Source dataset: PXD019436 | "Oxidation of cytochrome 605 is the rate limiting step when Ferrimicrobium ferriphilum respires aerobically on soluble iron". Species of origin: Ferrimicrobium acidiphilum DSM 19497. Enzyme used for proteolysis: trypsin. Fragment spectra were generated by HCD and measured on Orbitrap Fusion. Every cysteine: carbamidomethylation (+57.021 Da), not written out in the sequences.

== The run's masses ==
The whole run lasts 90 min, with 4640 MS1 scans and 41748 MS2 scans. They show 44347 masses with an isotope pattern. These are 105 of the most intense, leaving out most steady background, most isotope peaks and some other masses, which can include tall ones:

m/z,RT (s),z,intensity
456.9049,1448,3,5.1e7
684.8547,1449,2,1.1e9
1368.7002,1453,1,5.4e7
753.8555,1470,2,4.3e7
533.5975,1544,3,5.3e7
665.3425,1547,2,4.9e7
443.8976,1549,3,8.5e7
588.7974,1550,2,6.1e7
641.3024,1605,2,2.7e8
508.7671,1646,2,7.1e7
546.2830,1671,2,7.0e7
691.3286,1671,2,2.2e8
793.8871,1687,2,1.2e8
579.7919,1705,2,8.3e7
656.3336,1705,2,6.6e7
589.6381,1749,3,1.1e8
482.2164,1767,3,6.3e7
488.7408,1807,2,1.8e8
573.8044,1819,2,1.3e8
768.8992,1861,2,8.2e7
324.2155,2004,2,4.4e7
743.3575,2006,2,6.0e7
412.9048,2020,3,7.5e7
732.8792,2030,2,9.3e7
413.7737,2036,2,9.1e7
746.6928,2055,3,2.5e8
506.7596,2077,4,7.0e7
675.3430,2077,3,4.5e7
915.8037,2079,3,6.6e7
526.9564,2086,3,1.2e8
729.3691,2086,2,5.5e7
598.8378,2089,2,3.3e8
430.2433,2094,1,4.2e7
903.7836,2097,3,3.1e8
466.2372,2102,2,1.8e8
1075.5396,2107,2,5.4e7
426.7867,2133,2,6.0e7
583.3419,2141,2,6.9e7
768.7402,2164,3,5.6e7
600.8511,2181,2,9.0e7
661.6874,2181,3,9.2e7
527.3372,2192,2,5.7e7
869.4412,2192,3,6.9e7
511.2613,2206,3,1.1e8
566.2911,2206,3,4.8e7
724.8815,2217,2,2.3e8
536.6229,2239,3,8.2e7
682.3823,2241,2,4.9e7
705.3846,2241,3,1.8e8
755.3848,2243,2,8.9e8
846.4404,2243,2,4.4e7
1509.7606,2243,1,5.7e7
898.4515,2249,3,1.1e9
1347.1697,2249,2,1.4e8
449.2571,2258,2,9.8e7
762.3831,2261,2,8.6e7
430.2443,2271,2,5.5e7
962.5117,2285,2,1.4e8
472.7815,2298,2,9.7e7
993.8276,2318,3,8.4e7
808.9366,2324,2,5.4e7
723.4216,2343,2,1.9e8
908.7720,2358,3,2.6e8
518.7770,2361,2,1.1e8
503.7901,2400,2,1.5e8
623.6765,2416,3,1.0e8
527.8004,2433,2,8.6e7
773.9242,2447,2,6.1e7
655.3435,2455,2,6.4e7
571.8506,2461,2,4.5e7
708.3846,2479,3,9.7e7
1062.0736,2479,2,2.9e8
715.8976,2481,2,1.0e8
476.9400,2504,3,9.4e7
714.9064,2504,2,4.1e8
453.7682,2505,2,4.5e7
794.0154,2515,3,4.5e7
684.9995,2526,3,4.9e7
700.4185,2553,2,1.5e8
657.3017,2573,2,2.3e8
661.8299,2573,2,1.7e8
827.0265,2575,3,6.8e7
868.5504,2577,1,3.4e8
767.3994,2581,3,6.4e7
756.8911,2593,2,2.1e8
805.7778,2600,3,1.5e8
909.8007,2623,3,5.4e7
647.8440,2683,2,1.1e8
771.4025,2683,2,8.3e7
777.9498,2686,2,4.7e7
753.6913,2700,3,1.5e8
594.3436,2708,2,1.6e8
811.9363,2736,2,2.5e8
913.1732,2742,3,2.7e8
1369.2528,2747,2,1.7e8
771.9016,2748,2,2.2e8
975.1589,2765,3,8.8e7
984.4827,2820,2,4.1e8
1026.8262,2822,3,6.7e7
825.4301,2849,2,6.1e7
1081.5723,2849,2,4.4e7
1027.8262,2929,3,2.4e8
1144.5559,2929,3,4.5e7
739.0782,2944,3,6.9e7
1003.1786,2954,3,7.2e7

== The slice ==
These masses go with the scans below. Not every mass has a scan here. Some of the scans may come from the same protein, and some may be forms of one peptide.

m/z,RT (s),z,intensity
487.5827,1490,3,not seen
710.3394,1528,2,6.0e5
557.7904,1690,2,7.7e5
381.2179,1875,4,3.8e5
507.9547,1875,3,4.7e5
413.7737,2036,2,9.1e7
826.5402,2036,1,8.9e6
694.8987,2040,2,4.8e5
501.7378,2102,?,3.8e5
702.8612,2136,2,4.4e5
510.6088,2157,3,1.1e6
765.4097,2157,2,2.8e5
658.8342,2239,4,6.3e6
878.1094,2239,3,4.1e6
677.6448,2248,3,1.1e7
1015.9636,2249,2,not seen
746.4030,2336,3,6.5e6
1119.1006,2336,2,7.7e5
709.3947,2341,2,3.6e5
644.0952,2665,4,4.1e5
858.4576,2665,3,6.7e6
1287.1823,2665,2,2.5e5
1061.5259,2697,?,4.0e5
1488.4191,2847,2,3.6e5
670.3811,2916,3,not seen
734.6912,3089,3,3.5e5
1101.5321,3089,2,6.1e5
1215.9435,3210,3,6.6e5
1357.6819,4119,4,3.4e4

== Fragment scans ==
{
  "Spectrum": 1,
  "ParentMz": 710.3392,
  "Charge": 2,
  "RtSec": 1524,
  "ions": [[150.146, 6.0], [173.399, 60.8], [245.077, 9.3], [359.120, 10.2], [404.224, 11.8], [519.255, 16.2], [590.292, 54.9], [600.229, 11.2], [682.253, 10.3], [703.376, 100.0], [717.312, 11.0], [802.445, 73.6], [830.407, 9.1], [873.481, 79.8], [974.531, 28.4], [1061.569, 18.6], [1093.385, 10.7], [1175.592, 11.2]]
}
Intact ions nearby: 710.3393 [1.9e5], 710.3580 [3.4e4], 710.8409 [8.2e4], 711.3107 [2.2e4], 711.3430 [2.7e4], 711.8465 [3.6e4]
Assigned peaks:
- 404.224: y3 +QTR
- 519.255: y4 +D
- 590.292: y5 +A
- 703.376: y6 +L
- 802.445: y7 +V
- 873.481: y8 +A
- 974.531: y9 +T
- 1061.569: y10 +S
- 1175.592: y11 +N
- 245.077: b2 +DE
- 359.120: b3 +N
- 717.312: b7
- 600.229: b6-H2O
Best match: DENSTAVLADQTR - 99%
Protein: non-specific serine/threonine protein kinase (spk1, A0A0D8FWM5)

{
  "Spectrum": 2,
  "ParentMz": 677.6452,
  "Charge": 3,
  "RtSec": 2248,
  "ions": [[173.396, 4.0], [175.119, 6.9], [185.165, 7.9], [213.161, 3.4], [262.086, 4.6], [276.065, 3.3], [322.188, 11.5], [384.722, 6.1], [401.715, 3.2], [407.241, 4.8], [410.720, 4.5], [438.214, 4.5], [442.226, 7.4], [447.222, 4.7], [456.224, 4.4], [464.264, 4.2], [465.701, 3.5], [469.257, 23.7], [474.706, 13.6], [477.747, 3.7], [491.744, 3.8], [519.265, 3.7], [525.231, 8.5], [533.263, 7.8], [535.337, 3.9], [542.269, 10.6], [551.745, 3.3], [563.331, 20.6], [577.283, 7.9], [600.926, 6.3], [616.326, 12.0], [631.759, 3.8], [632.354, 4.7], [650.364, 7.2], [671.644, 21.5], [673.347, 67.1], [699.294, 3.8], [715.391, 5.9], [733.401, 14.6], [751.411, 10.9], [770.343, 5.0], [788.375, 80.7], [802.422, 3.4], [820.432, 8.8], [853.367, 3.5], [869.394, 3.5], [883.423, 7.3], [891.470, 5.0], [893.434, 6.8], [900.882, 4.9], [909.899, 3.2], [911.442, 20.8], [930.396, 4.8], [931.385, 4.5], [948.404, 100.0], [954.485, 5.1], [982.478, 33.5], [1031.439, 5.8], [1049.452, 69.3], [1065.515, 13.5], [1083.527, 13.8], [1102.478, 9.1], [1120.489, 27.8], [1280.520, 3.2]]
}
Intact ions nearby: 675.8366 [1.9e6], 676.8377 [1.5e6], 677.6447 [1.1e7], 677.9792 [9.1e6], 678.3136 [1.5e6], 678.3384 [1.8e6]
Assigned peaks:
- 175.119: y1 +R
- 322.188: y2 +F
- 469.257: y3 +F
- 616.326: y4 +F
- 673.347: y5 +G
- 788.375: y6 +D
- 948.404: y7 +C
- 474.706: y7²⁺
- 1049.452: y8 +T
- 525.231: y8²⁺
- 1120.489: y9 +A
- 1280.520: y10 +C
- 213.161: b2 +LV
- 407.241: b4 +GH
- 464.264: b5 +G
- 563.331: b6 +V
- 650.364: b7 +S
- 751.411: b8 +T
- 911.442: b9 +C
- 456.224: b9²⁺
- 982.478: b10 +A
- 491.744: b10²⁺
- 1083.527: b11 +T
- 542.269: b11²⁺
- 930.396: y7-H2O
- 931.385: y7-NH3
- 465.701: y7-H2O²⁺
- 1031.439: y8-H2O
- 1102.478: y9-H2O
- 551.745: y9-H2O²⁺
- 631.759: y10-H2O²⁺
- 900.882: y16-H2O²⁺
- 632.354: b7-H2O
- 733.401: b8-H2O
- 893.434: b9-H2O
- 447.222: b9-H2O²⁺
- 1065.515: b11-H2O
- 533.263: b11-H2O²⁺
- 185.165: a2
- 535.337: a6
- 954.485: a10
- 671.644: precursor-H2O³⁺
- 262.086: internal TC
- 276.065: internal CD
Best match: LVGHGVSTCATCDGFFFR - 99%
Protein: Thioredoxin reductase (trxB, A0A0D8FW26)

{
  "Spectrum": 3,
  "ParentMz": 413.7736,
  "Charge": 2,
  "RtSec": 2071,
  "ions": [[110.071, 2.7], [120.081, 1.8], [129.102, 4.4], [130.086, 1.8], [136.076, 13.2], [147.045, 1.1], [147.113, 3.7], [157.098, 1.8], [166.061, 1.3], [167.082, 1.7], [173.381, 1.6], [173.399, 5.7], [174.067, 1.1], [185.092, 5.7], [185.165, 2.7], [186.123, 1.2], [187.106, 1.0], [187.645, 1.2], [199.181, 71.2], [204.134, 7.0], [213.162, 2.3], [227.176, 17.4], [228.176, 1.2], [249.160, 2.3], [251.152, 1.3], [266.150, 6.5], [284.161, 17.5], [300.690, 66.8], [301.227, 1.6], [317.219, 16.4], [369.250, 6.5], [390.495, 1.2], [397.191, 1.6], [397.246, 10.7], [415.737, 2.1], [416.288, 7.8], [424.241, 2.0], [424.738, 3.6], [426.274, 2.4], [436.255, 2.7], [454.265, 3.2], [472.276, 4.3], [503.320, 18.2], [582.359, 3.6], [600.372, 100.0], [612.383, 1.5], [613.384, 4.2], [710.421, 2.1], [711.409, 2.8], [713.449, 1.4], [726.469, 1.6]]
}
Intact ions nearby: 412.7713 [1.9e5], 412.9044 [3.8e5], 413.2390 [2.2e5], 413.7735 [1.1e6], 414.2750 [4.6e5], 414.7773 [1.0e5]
Assigned peaks:
- 147.113: y1 +K
- 204.134: y2 +G
- 317.219: y3 +L
- 416.288: y4 +V
- 503.320: y5 +S
- 600.372: y6 +P
- 300.690: y6²⁺
- 227.176: b2 +LL
- 129.102: y1-H2O
- 130.086: y1-NH3
- 186.123: y2-H2O
- 187.106: y2-NH3
- 582.359: y6-H2O
- 199.181: a2
- 157.098: internal PS-CO
- 167.082: internal PS-H2O
- 185.092: internal PS
- 185.165: internal VL-CO
- 213.162: internal VL
- 266.150: internal PSV-H2O
- 284.161: internal PSV
- 397.246: internal LPSV
- 454.265: internal PSVLG
- 228.176: b2 13C
Best match: LLPSVLGK - 99%
Protein: Putative amino acid permease YhdG (yhdG, A0A0D8FTK6)

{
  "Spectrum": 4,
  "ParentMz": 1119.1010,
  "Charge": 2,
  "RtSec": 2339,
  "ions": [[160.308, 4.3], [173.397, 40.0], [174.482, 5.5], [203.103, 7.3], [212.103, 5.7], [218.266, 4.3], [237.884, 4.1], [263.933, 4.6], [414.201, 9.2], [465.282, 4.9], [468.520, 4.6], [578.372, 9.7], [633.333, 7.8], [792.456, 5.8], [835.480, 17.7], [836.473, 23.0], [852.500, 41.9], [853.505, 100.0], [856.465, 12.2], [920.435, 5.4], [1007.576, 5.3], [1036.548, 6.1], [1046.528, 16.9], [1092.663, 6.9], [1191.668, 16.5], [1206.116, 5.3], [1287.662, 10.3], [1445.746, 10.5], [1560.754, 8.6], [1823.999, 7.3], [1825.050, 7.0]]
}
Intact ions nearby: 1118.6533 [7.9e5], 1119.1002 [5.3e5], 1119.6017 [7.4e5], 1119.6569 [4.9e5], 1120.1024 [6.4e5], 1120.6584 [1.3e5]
Assigned peaks:
- 203.103: y2 +PS
- 414.201: y4 +PN
- 1046.528: y10
- 1287.662: y13 +GLA
- 1445.746: y15 +SA
- 1560.754: y16 +D
- 465.282: b4
- 578.372: b5 +L
- 792.456: b7 +VD
- 1191.668: b12
- 1823.999: b18
- 633.333: internal PGVEHL
Best match: LLTHLVDSAGLAPGVEHLPNPS - 90%
Protein: NAD-specific glutamate dehydrogenase (gdhB, A0A0D8FYP6)

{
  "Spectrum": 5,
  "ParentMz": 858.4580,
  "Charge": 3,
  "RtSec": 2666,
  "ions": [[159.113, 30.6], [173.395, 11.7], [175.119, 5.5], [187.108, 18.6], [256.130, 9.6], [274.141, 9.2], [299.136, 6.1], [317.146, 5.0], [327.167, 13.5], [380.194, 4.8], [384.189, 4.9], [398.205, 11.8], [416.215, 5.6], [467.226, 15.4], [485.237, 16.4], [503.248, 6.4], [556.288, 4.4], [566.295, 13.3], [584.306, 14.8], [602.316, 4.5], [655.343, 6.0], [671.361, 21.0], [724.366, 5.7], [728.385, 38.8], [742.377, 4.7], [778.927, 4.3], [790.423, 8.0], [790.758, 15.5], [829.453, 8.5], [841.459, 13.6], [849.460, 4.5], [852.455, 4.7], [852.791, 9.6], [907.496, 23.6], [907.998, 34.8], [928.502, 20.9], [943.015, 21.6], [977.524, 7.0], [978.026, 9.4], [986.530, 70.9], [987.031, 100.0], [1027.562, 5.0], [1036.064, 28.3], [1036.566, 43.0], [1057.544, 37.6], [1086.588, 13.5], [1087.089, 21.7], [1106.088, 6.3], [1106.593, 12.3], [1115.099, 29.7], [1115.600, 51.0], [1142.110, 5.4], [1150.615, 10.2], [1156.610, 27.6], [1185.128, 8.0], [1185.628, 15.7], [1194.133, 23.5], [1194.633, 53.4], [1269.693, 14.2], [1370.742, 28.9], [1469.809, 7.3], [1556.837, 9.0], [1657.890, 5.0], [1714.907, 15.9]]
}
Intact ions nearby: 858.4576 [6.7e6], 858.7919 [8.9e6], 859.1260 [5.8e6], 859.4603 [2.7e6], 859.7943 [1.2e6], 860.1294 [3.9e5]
Assigned peaks:
- 175.119: y1 +R
- 671.361: y5
- 728.385: y6 +G
- 841.459: y7 +L
- 928.502: y8 +S
- 1057.544: y9 +E
- 1156.610: y10 +V
- 1269.693: y11 +L
- 1370.742: y12 +T
- 1469.809: y13 +V
- 1556.837: y14 +S
- 778.927: y14²⁺
- 1657.890: y15 +T
- 829.453: y15²⁺
- 1714.907: y16 +G
- 907.496: y17²⁺ +V
- 943.015: y18²⁺ +A
- 986.530: y19²⁺ +S
- 1036.064: y20²⁺ +V
- 1086.588: y21²⁺ +T
- 1115.099: y22²⁺ +G
- 1194.133: y24²⁺ +SA
- 187.108: b2 +SV
- 274.141: b3 +S
- 503.248: b6 +AGT
- 602.316: b7 +V
- 977.524: y19-H2O²⁺
- 978.026: y19-NH3²⁺
- 1027.562: y20-NH3²⁺
- 1106.088: y22-H2O²⁺
- 1106.593: y22-NH3²⁺
- 1142.110: y23-NH3²⁺
- 1185.128: y24-H2O²⁺
- 256.130: b3-H2O
- 327.167: b4-H2O
- 384.189: b5-H2O
- 485.237: b6-H2O
- 584.306: b7-H2O
- 742.377: b9-H2O
- 159.113: a2
- 852.455: precursor-H2O³⁺
- 852.791: precursor-NH3³⁺
- 317.146: internal SAGT
- 907.998: y17²⁺ 13C
- 987.031: y19²⁺ 13C
- 1036.566: y20²⁺ 13C
- 1087.089: y21²⁺ 13C
- 1115.600: y22²⁺ 13C
- 1185.628: y24-H2O²⁺ 13C
- 1194.633: y24²⁺ 13C
Best match: SVSAGTVSAVGTSVTLVESLGPHYVR - 99%
Protein: non-specific serine/threonine protein kinase (spk1, A0A0D8FWM5)

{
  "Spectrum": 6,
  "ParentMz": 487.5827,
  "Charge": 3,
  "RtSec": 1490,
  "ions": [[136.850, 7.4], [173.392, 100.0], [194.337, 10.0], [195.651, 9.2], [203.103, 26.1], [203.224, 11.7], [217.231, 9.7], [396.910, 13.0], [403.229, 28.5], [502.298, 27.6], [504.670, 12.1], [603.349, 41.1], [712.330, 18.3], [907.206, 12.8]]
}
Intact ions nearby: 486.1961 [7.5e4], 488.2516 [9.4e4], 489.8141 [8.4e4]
Assigned peaks:
- 403.229: y3 +IDR
- 502.298: y4 +V
- 603.349: y5 +T
- 712.330: b6-H2O
Best match: ELRDESQTVIDR - 90%
Protein: Uncharacterized protein (FEAC_21220, A0A0D8FS95)

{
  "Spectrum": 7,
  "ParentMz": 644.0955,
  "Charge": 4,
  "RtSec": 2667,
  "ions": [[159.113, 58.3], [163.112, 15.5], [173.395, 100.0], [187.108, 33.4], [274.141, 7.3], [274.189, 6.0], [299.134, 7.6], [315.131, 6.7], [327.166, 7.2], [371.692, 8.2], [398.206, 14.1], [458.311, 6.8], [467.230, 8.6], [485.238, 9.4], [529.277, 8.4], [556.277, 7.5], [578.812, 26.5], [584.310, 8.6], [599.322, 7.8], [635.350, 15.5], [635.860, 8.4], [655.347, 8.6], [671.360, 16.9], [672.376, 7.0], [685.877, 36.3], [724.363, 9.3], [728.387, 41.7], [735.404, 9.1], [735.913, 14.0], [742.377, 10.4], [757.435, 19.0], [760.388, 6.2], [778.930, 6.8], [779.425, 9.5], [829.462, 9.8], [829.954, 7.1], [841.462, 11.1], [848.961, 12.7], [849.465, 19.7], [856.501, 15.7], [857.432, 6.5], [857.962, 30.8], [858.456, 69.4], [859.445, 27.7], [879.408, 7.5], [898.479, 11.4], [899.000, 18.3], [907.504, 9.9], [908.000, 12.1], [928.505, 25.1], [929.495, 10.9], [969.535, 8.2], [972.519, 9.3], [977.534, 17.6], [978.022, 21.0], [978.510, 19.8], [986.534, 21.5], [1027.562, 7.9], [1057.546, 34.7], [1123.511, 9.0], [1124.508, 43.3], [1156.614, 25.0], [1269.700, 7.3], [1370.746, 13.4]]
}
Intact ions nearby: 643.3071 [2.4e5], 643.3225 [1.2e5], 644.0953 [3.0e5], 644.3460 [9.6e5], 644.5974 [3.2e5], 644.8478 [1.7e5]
Same neutral mass as scan 5, in a different charge state and at about the same time. Shared peaks include scan 5's y8, y9, y10, y11, y12, y14²⁺, y17²⁺ and y19²⁺.
Assigned peaks:
- 274.189: y2 +VR
- 671.360: y5 +PHY
- 728.387: y6 +G
- 928.505: y8 +SL
- 1057.546: y9 +E
- 529.277: y9²⁺
- 1156.614: y10 +V
- 578.812: y10²⁺
- 1269.700: y11 +L
- 635.350: y11²⁺
- 1370.746: y12 +T
- 685.877: y12²⁺
- 735.404: y13²⁺ +V
- 778.930: y14²⁺ +S
- 857.962: y16²⁺ +GT
- 907.504: y17²⁺ +V
- 986.534: y19²⁺ +SA
- 187.108: b2 +SV
- 274.141: b3 +S
- 760.388: b9
- 848.961: y16-H2O²⁺
- 977.534: y19-H2O²⁺
- 978.022: y19-NH3²⁺
- 1027.562: y20-NH3²⁺
- 327.166: b4-H2O
- 485.238: b6-H2O
- 584.310: b7-H2O
- 742.377: b9-H2O
- 159.113: a2
- 858.456: precursor³⁺
- 779.425: y14²⁺ 13C
- 849.465: y16-H2O²⁺ 13C
- 908.000: y17²⁺ 13C
Best match: SVSAGTVSAVGTSVTLVESLGPHYVR - 99%
Protein: non-specific serine/threonine protein kinase (spk1, A0A0D8FWM5)

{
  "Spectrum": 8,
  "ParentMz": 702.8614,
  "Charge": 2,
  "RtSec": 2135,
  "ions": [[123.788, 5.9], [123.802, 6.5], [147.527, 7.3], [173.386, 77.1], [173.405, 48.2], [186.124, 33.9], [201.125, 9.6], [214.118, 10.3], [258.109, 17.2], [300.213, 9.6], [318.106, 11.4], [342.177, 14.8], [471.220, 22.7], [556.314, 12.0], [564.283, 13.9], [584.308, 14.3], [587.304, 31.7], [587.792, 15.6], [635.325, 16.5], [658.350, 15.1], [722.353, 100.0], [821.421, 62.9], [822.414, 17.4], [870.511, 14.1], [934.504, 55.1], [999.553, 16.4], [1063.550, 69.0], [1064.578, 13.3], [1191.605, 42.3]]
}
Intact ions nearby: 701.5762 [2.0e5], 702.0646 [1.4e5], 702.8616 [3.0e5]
Assigned peaks:
- 564.283: y4
- 635.325: y5 +A
- 722.353: y6 +S
- 821.421: y7 +V
- 934.504: y8 +L
- 1063.550: y9 +E
- 1191.605: y10 +Q
- 214.118: b2 +NV
- 342.177: b3 +Q
- 471.220: b4 +E
- 584.308: b5 +L
- 658.350: y6-CH4SO
- 870.511: y8-CH4SO
- 999.553: y9-CH4SO
- 587.304: y10-H2O²⁺
- 587.792: y10-NH3²⁺
- 186.124: a2
- 556.314: a5
- 258.109: internal QE
Best match: NVQELVSAM[Oxidation]LER - 99%
Protein: chorismate mutase (aroH2, A0A0D8FRY2)

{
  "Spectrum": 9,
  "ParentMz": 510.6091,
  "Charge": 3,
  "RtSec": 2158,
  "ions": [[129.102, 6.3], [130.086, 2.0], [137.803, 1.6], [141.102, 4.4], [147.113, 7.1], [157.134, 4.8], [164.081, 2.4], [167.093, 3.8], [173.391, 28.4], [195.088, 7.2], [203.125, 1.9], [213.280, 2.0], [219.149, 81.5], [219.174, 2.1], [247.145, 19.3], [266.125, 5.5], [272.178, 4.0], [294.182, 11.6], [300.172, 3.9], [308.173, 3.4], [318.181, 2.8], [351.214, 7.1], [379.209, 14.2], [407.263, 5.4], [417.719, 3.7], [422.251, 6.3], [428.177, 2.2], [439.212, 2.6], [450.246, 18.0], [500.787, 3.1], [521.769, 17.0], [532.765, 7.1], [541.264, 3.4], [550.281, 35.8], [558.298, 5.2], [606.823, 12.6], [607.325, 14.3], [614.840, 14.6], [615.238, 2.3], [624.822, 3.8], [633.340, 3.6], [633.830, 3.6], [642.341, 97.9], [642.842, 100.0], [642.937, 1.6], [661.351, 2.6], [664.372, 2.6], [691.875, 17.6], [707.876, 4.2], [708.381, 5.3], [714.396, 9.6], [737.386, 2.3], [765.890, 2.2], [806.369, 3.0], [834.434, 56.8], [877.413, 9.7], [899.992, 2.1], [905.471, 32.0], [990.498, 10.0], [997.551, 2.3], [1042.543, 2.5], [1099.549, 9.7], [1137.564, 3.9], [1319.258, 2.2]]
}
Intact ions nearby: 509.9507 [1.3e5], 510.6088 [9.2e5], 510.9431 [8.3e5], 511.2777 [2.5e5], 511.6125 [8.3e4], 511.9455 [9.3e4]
Assigned peaks:
- 147.113: y1 +K
- 294.182: y2 +F
- 407.263: y3 +I
- 737.386: y6 +NTD
- 834.434: y7 +P
- 417.719: y7²⁺
- 905.471: y8 +A
- 521.769: y9²⁺ +H
- 1099.549: y10 +G
- 550.281: y10²⁺
- 606.823: y11²⁺ +I
- 642.341: y12²⁺ +A
- 691.875: y13²⁺ +V
- 247.145: b2 +FV
- 318.181: b3 +A
- 129.102: y1-H2O
- 130.086: y1-NH3
- 633.340: y12-H2O²⁺
- 633.830: y12-NH3²⁺
- 300.172: b3-H2O
- 219.149: a2
- 167.093: internal GH-CO
- 195.088: internal GH
- 266.125: internal GHA
- 308.173: internal IGH
- 379.209: internal AIGH
- 428.177: internal PNTD
- 541.264: internal PNTDI
- 607.325: y11²⁺ 13C
- 642.842: y12²⁺ 13C
Best match: FVAIGHAPNTDIFK - 99%
Protein: Thioredoxin reductase (trxB, A0A0D8FW26)

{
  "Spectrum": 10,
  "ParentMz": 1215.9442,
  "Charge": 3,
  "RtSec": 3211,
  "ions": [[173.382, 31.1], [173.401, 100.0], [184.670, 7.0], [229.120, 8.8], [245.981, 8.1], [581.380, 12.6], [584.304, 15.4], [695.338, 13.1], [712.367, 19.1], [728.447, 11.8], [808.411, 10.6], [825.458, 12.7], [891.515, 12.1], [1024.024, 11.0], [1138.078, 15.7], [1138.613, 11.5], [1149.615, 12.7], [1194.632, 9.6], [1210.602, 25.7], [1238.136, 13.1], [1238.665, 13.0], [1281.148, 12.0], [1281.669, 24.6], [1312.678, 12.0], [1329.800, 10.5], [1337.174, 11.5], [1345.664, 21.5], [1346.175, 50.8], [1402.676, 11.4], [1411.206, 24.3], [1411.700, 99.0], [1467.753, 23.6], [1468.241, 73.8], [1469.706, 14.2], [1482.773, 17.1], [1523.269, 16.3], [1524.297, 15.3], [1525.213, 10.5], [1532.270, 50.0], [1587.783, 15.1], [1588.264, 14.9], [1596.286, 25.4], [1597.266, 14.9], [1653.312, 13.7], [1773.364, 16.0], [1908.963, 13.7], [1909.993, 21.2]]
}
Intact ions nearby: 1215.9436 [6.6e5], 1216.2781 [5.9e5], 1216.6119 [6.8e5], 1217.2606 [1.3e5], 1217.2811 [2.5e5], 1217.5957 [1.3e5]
Assigned peaks:
- 581.380: y5
- 728.447: y6 +F
- 891.515: y7 +Y
- 1149.615: y9 +EE
- 1312.678: y10 +Y
- 1482.773: y12 +GL
- 1908.963: y16
- 1281.148: y22²⁺
- 1345.664: y23²⁺ +E
- 1411.206: y24²⁺ +M
- 1467.753: y25²⁺ +L
- 229.120: b2 +LD
- 584.304: b5 +LNQ
- 712.367: b6 +Q
- 825.458: b7 +L
- 1337.174: y23-NH3²⁺
- 1402.676: y24-NH3²⁺
- 1523.269: y26-NH3²⁺
- 695.338: b6-NH3
- 808.411: b7-NH3
- 1346.175: y23²⁺ 13C
Best match: LDLNQQLMESSLLDHPLTDGLYEEYFPLPVR - 90%
Protein: NAD-specific glutamate dehydrogenase (gdhB, A0A0D8FYP6)

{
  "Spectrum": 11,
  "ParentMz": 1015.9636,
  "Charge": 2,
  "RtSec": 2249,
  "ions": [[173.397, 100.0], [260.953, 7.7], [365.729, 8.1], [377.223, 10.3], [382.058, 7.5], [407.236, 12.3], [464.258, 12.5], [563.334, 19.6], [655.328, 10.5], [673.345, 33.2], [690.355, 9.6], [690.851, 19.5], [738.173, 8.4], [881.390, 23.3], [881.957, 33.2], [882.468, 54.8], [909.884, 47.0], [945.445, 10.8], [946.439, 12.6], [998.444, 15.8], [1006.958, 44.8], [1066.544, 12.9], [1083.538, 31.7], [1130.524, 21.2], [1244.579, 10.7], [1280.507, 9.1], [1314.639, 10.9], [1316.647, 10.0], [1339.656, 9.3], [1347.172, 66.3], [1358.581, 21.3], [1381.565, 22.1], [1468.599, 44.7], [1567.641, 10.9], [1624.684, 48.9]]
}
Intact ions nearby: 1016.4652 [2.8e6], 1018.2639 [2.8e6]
Same neutral mass as scan 2, in a different charge state and at about the same time. The peaks in common include scan 2's b4, b5, b6, b11, y5 and y10.
Assigned peaks:
- 673.345: y5
- 1280.507: y10
- 1381.565: y11 +T
- 1468.599: y12 +S
- 1567.641: y13 +V
- 1624.684: y14 +G
- 881.390: y15²⁺ +H
- 909.884: y16²⁺ +G
- 407.236: b4
- 464.258: b5 +G
- 563.334: b6 +V
- 1083.538: b11
- 1358.581: b13 +CD
- 1006.958: precursor-H2O²⁺
Best match: LVGHGVSTCATCDGFFFR - 99%
Protein: Thioredoxin reductase (trxB, A0A0D8FW26)

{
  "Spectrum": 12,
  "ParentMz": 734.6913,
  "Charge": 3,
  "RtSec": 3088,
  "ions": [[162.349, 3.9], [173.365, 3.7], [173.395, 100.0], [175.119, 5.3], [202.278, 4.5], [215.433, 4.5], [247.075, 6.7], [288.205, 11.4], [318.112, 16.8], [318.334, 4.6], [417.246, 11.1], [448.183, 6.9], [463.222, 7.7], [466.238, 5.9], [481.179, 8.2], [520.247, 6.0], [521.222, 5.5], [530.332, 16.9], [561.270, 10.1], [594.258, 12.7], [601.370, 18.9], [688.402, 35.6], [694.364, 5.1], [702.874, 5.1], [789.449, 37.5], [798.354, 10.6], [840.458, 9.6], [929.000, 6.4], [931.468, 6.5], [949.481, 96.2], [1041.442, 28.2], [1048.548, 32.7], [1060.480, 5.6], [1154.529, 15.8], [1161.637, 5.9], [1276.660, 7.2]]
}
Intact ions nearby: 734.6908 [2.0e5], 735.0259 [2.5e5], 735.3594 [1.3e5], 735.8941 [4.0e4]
Assigned peaks:
- 175.119: y1 +R
- 288.205: y2 +L
- 417.246: y3 +E
- 530.332: y4 +L
- 601.370: y5 +A
- 688.402: y6 +S
- 789.449: y7 +T
- 949.481: y8 +C
- 1048.548: y9 +V
- 1161.637: y10 +L
- 1276.660: y11 +D
- 702.874: y12²⁺ +Q
- 247.075: b2 +MD
- 318.112: b3 +A
- 481.179: b4 +Y
- 594.258: b5 +L
- 798.354: b7 +GF
- 1041.442: b9 +QD
- 1154.529: b10 +L
- 931.468: y8-H2O
- 466.238: y8-H2O²⁺
- 448.183: internal GFQD
- 463.222: internal DAYL
Best match: MDAYLGFQDLVCTSALELR - 99%
Protein: NAD-specific glutamate dehydrogenase (gdhB, A0A0D8FYP6)

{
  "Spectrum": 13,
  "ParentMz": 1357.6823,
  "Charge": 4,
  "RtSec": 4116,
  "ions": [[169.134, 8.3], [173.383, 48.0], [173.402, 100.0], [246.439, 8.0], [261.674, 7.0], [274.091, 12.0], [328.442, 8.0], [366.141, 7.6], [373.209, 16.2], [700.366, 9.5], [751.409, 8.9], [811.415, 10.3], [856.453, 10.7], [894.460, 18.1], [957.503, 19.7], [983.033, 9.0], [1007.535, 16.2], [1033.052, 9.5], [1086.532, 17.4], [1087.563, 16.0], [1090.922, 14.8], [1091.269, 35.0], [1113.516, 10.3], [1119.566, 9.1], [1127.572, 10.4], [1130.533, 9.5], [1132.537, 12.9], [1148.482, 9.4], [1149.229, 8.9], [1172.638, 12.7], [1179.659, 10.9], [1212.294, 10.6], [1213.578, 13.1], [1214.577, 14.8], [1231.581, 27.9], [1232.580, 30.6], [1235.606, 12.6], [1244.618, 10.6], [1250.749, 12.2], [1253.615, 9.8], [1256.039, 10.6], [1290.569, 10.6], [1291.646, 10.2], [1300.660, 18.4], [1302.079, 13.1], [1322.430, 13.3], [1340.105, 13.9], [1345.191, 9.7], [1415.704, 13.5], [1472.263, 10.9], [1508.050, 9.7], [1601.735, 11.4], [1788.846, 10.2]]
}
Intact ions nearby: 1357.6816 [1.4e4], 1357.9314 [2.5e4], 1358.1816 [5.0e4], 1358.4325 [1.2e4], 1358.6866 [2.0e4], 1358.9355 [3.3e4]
Assigned peaks: no ion series assigned
Best match: no peptide assigned

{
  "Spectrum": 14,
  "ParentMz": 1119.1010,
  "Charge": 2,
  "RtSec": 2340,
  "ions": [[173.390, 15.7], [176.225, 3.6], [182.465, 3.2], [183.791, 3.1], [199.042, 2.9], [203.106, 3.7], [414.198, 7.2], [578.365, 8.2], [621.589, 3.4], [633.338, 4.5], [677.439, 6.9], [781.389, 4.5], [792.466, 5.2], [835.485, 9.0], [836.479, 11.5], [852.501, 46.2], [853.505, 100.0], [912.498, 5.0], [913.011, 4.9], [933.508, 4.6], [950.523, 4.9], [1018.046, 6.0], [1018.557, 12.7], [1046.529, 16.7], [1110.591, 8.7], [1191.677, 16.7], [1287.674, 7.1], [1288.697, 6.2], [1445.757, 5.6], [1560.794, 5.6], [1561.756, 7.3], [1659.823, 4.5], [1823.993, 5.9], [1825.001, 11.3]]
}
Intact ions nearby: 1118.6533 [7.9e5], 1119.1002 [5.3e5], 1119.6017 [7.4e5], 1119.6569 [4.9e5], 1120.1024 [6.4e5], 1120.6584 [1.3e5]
Same precursor as scan 4 and at about the same time. Shared peaks include that scan's b7, b12, b18, y2, y4, y10, y13 and y15.
Assigned peaks:
- 203.106: y2 +PS
- 414.198: y4 +PN
- 1046.529: y10
- 1287.674: y13 +GLA
- 1445.757: y15 +SA
- 1560.794: y16 +D
- 1659.823: y17 +V
- 578.365: b5
- 677.439: b6 +V
- 792.466: b7 +D
- 950.523: b9 +SA
- 1191.677: b12 +GLA
- 1823.993: b18
- 912.498: b18²⁺
- 1018.046: b20²⁺ +PN
- 1110.591: precursor-NH3²⁺
- 633.338: internal PGVEHL
- 1825.001: b18 13C
Best match: LLTHLVDSAGLAPGVEHLPNPS - 90%
Protein: NAD-specific glutamate dehydrogenase (gdhB, A0A0D8FYP6)

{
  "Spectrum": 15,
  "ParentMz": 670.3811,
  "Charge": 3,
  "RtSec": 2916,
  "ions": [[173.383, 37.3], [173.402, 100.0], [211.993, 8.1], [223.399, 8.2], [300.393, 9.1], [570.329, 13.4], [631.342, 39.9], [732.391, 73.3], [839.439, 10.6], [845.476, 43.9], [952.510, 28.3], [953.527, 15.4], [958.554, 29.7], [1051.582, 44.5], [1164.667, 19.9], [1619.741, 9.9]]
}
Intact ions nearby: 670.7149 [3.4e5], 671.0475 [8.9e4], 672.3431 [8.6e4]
Assigned peaks:
- 631.342: y7
- 732.391: y8 +T
- 845.476: y9 +L
- 958.554: y10 +L
- 570.329: b6
- 952.510: b10
- 1051.582: b11 +V
- 1164.667: b12 +L
Best match: LGSALQPGDLVLLTGELGAGK - 90%
Protein: tRNA threonylcarbamoyladenosine biosynthesis protein TsaE (tsaE, A0A0D8FX79)

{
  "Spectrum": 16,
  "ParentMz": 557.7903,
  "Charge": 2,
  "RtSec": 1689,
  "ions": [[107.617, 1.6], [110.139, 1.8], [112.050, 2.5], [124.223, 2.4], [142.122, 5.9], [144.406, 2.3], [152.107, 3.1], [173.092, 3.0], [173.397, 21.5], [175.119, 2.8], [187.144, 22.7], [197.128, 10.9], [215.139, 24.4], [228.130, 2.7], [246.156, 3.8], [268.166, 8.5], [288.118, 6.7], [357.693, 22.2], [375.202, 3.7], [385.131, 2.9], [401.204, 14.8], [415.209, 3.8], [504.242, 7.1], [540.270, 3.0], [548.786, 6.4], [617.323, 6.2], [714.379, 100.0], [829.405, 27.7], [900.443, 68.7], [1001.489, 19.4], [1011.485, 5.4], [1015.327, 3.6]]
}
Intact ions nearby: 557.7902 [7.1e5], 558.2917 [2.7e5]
Assigned peaks:
- 175.119: y1 +R
- 246.156: y2 +A
- 375.202: y3 +E
- 504.242: y4 +E
- 617.323: y5 +I
- 714.379: y6 +P
- 357.693: y6²⁺
- 829.405: y7 +D
- 415.209: y7²⁺
- 900.443: y8 +A
- 1001.489: y9 +T
- 215.139: b2 +LT
- 401.204: b4 +AD
- 197.128: b2-H2O
- 268.166: b3-H2O
- 187.144: a2
- 548.786: precursor-H2O²⁺
- 173.092: internal TA
- 288.118: internal TAD
- 540.270: internal PIEEA
Best match: LTADPIEEAR - 99%
Protein: 4-hydroxy-3-methylbut-2-en-1-yl diphosphate synthase (flavodoxin) (ispG, A0A0D8FYI6)

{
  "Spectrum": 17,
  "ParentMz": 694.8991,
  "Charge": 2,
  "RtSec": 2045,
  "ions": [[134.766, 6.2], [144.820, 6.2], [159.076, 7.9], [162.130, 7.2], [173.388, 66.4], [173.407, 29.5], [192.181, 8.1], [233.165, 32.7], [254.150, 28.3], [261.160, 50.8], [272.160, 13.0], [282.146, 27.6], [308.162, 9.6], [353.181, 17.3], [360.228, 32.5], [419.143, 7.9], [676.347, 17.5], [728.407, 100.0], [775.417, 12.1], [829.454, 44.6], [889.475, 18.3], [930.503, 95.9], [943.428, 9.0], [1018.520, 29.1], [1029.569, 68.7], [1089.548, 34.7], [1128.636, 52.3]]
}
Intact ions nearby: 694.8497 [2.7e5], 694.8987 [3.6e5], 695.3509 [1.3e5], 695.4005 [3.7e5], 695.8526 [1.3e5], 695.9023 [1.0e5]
Assigned peaks:
- 728.407: y7
- 829.454: y8 +T
- 930.503: y9 +T
- 1029.569: y10 +V
- 1128.636: y11 +V
- 261.160: b2 +IF
- 360.228: b3 +V
- 233.165: a2
- 159.076: internal SA
Best match: IFVVTTPQSAAVR - 90%
Protein: Iron-sulfur cluster carrier protein (minD, A0A0D8FSW5)

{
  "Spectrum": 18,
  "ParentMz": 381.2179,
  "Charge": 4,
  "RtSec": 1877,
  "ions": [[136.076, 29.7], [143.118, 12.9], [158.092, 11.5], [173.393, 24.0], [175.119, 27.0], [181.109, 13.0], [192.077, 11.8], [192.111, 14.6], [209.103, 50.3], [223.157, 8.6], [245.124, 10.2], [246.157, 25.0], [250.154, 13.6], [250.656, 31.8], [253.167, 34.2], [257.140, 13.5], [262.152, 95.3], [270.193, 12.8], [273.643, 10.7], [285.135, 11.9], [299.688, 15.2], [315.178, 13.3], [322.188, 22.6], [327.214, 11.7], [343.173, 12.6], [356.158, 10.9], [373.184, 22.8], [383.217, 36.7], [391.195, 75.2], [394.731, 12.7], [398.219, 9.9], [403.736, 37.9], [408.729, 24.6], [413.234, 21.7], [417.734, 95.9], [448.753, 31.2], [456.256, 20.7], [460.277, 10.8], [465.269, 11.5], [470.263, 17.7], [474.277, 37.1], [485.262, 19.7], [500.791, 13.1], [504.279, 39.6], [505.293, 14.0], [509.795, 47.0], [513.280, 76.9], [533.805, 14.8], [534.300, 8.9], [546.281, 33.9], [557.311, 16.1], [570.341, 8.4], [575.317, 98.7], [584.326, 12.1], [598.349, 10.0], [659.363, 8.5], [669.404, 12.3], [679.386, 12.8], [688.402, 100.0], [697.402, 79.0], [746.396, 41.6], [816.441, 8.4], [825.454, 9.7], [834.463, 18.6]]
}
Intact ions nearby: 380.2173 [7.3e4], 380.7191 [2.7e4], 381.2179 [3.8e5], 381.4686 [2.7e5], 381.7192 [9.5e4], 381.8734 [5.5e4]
Assigned peaks:
- 175.119: y1 +R
- 262.152: y2 +S
- 391.195: y3 +E
- 504.279: y4 +L
- 575.317: y5 +A
- 688.402: y6 +I
- 825.454: y7 +H
- 413.234: y7²⁺
- 448.753: y8²⁺ +A
- 505.293: y9²⁺ +I
- 533.805: y10²⁺ +G
- 470.263: y13³⁺ +RGE
- 270.193: b2 +LR
- 327.214: b3 +G
- 456.256: b4 +E
- 513.280: b5 +G
- 257.140: b5²⁺
- 697.402: b7 +IA
- 834.463: b8 +H
- 417.734: b8²⁺
- 474.277: b9²⁺ +I
- 509.795: b10²⁺ +A
- 158.092: y1-NH3
- 245.124: y2-NH3
- 373.184: y3-H2O
- 557.311: y5-H2O
- 253.167: b2-NH3
- 679.386: b7-H2O
- 408.729: b8-H2O²⁺
- 465.269: b9-H2O²⁺
- 500.791: b10-H2O²⁺
- 669.404: a7
- 181.109: internal AH-CO
- 209.103: internal AH
- 322.188: internal IAH
- 343.173: internal RGE
Best match: LRGEGIAHIALESR - 99%
Protein: non-specific serine/threonine protein kinase (spk1, A0A0D8FWM5)
Likely also present: HFLSLYHAR (3+, m/z 381.87): y2 246.157, b2 285.135, y3 383.217, b3 398.219, y4 546.281, y5 659.363, y6 746.396

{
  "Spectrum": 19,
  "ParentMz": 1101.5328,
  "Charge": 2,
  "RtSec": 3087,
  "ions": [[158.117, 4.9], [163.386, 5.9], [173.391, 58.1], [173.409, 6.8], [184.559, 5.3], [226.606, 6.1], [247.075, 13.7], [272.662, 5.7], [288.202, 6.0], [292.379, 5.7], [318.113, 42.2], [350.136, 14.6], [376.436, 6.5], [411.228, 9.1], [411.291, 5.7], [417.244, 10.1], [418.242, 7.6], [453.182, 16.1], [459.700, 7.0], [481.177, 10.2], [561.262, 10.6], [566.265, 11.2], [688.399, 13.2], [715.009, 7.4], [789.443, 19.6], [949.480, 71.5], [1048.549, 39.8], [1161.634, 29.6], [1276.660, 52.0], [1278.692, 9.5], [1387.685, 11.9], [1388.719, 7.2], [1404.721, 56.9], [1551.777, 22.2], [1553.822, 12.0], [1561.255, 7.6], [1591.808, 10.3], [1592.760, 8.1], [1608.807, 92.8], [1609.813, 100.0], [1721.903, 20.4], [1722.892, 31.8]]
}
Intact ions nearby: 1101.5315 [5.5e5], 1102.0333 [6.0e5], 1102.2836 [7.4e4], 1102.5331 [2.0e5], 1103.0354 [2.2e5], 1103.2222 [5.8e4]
The same neutral mass as scan 12, at another charge and at about the same time. The peaks in common include scan 12's y2, y3, y6, y7, y8, y9, y10 and y11.
Assigned peaks:
- 288.202: y2 +LR
- 417.244: y3 +E
- 688.399: y6 +SAL
- 789.443: y7 +T
- 949.480: y8 +C
- 1048.549: y9 +V
- 1161.634: y10 +L
- 1276.660: y11 +D
- 1404.721: y12 +Q
- 1551.777: y13 +F
- 1608.807: y14 +G
- 1721.903: y15 +L
- 247.075: b2 +MD
- 318.113: b3 +A
- 481.177: b4 +Y
- 1387.685: y12-NH3
- 453.182: a4
- 350.136: internal DAY
- 1609.813: y14 13C
- 1722.892: y15 13C
Best match: MDAYLGFQDLVCTSALELR - 99%
Protein: NAD-specific glutamate dehydrogenase (gdhB, A0A0D8FYP6)

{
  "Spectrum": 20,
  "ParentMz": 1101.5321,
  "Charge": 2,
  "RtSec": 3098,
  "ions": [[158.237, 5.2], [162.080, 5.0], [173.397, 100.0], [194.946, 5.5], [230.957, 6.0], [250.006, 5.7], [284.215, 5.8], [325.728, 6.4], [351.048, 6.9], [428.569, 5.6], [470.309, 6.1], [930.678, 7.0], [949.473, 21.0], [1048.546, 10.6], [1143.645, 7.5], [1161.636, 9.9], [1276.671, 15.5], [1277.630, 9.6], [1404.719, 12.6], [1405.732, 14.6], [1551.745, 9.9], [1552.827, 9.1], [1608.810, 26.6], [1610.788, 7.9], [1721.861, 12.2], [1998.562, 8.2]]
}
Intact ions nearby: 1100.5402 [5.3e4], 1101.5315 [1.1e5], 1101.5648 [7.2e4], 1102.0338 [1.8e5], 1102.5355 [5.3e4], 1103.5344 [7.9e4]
The same precursor as scan 19 and at about the same time. The peaks in common include scan 19's y8, y9, y10, y11, y12 and y14.
Assigned peaks:
- 949.473: y8
- 1048.546: y9 +V
- 1161.636: y10 +L
- 1276.671: y11 +D
- 1404.719: y12 +Q
- 1608.810: y14 +GF
- 1405.732: y12 13C
Best match: MDAYLGFQDLVCTSALELR - 90%
Protein: NAD-specific glutamate dehydrogenase (gdhB, A0A0D8FYP6)

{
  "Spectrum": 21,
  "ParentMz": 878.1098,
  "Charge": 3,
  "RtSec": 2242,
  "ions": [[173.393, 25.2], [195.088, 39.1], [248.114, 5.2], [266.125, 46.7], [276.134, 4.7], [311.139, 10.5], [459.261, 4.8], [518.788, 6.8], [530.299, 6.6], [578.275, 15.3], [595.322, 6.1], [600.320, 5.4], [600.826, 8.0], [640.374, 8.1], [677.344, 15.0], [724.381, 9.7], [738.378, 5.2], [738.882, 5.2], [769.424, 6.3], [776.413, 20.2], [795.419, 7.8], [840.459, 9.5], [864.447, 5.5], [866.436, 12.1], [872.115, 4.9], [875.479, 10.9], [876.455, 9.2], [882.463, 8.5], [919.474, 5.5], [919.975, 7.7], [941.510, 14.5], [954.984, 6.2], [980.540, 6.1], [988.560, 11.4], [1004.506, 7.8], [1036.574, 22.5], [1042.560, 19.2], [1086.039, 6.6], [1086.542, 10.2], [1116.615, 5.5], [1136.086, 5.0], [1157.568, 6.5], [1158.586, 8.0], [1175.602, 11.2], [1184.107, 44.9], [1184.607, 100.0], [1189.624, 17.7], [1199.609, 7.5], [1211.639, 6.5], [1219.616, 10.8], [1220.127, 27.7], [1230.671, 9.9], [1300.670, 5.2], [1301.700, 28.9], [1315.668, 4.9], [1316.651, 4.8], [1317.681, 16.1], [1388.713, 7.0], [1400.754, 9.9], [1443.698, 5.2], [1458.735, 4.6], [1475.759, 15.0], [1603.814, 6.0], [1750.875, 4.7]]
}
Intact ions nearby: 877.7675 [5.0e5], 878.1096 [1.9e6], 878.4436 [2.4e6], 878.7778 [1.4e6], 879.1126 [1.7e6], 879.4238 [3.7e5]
Assigned peaks:
- 640.374: y6
- 769.424: y7 +Q[Deamidated]
- 840.459: y8 +A
- 941.510: y9 +T
- 1042.560: y10 +T
- 1189.624: y11 +F
- 595.322: y11²⁺
- 1317.681: y12 +Q
- 1388.713: y13 +A
- 1475.759: y14 +S
- 738.378: y14²⁺
- 1603.814: y15 +Q
- 1750.875: y16 +F
- 919.474: y17²⁺ +S
- 954.984: y18²⁺ +A
- 1004.506: y19²⁺ +V
- 1086.039: y20²⁺ +Y
- 1184.107: y22²⁺ +PV
- 1219.616: y23²⁺ +A
- 195.088: b2 +GH
- 266.125: b3 +A
- 724.381: b7
- 795.419: b8 +A
- 882.463: b9 +S
- 1157.568: b11 +FQ
- 1315.668: b13 +SA
- 1443.698: b14 +Q
- 1300.670: y12-NH3
- 1458.735: y14-NH3
- 1175.602: y22-NH3²⁺
- 248.114: b3-H2O
- 864.447: b9-H2O
- 872.115: precursor-H2O³⁺
- 276.134: internal FQ
- 459.261: internal PVYV
- 530.299: internal PVYVA
- 738.882: y14²⁺ 13C
- 919.975: y17²⁺ 13C
- 1086.542: y20²⁺ 13C
- 1184.607: y22²⁺ 13C
- 1220.127: y23²⁺ 13C
Best match: GHAPVYVASFQSAQFTTAQ[Deamidated]HALTAK - 98%
Protein: non-specific serine/threonine protein kinase (spk1, A0A0D8FWM5)

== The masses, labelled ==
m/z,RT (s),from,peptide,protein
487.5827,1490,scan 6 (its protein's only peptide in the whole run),ELRDESQTVIDR,Uncharacterized protein (A0A0D8FS95) (rests on one peptide)
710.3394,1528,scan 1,DENSTAVLADQTR,spk1
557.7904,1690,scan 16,LTADPIEEAR,ispG
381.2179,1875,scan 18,LRGEGIAHIALESR,spk1
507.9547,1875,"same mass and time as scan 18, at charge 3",LRGEGIAHIALESR,spk1
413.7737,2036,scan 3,LLPSVLGK,yhdG
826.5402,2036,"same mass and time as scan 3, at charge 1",LLPSVLGK,yhdG
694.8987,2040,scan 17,IFVVTTPQSAAVR,minD
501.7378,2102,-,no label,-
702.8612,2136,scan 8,NVQELVSAM[Oxidation]LER,aroH2
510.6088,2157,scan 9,FVAIGHAPNTDIFK,trxB
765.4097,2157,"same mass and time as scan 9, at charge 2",FVAIGHAPNTDIFK,trxB
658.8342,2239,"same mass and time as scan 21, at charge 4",GHAPVYVASFQSAQFTTAQ[Deamidated]HALTAK,spk1
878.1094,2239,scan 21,GHAPVYVASFQSAQFTTAQ[Deamidated]HALTAK,spk1
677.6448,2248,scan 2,LVGHGVSTCATCDGFFFR,trxB
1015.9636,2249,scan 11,LVGHGVSTCATCDGFFFR,trxB
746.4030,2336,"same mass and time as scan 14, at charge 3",LLTHLVDSAGLAPGVEHLPNPS,gdhB
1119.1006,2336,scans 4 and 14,LLTHLVDSAGLAPGVEHLPNPS,gdhB
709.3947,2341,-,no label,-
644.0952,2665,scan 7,SVSAGTVSAVGTSVTLVESLGPHYVR,spk1
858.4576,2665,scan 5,SVSAGTVSAVGTSVTLVESLGPHYVR,spk1
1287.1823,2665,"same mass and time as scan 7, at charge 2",SVSAGTVSAVGTSVTLVESLGPHYVR,spk1
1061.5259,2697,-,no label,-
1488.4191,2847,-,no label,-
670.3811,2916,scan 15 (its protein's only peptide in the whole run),LGSALQPGDLVLLTGELGAGK,tsaE (rests on one peptide)
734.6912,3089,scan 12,MDAYLGFQDLVCTSALELR,gdhB
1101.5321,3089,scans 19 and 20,MDAYLGFQDLVCTSALELR,gdhB
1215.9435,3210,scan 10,LDLNQQLMESSLLDHPLTDGLYEEYFPLPVR,gdhB
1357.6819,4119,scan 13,no label,-

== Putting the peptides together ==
- Scans 1, 5, 7, 18 and 21: 4 peptides of non-specific serine/threonine protein kinase (spk1, A0A0D8FWM5). These scans cover residues 305-317, 394-407, 441-465 and 554-579 of its 637 residues.
- Scans 2, 9 and 11: 2 peptides of Thioredoxin reductase (trxB, A0A0D8FW26). These scans cover residues 137-154 and 246-259 of its 321 residues.
- Scans 4, 10, 12, 14, 19 and 20: 3 peptides of NAD-specific glutamate dehydrogenase (gdhB, A0A0D8FYP6). These scans cover residues 1212-1233, 1258-1288 and 1368-1386 of its 1555 residues.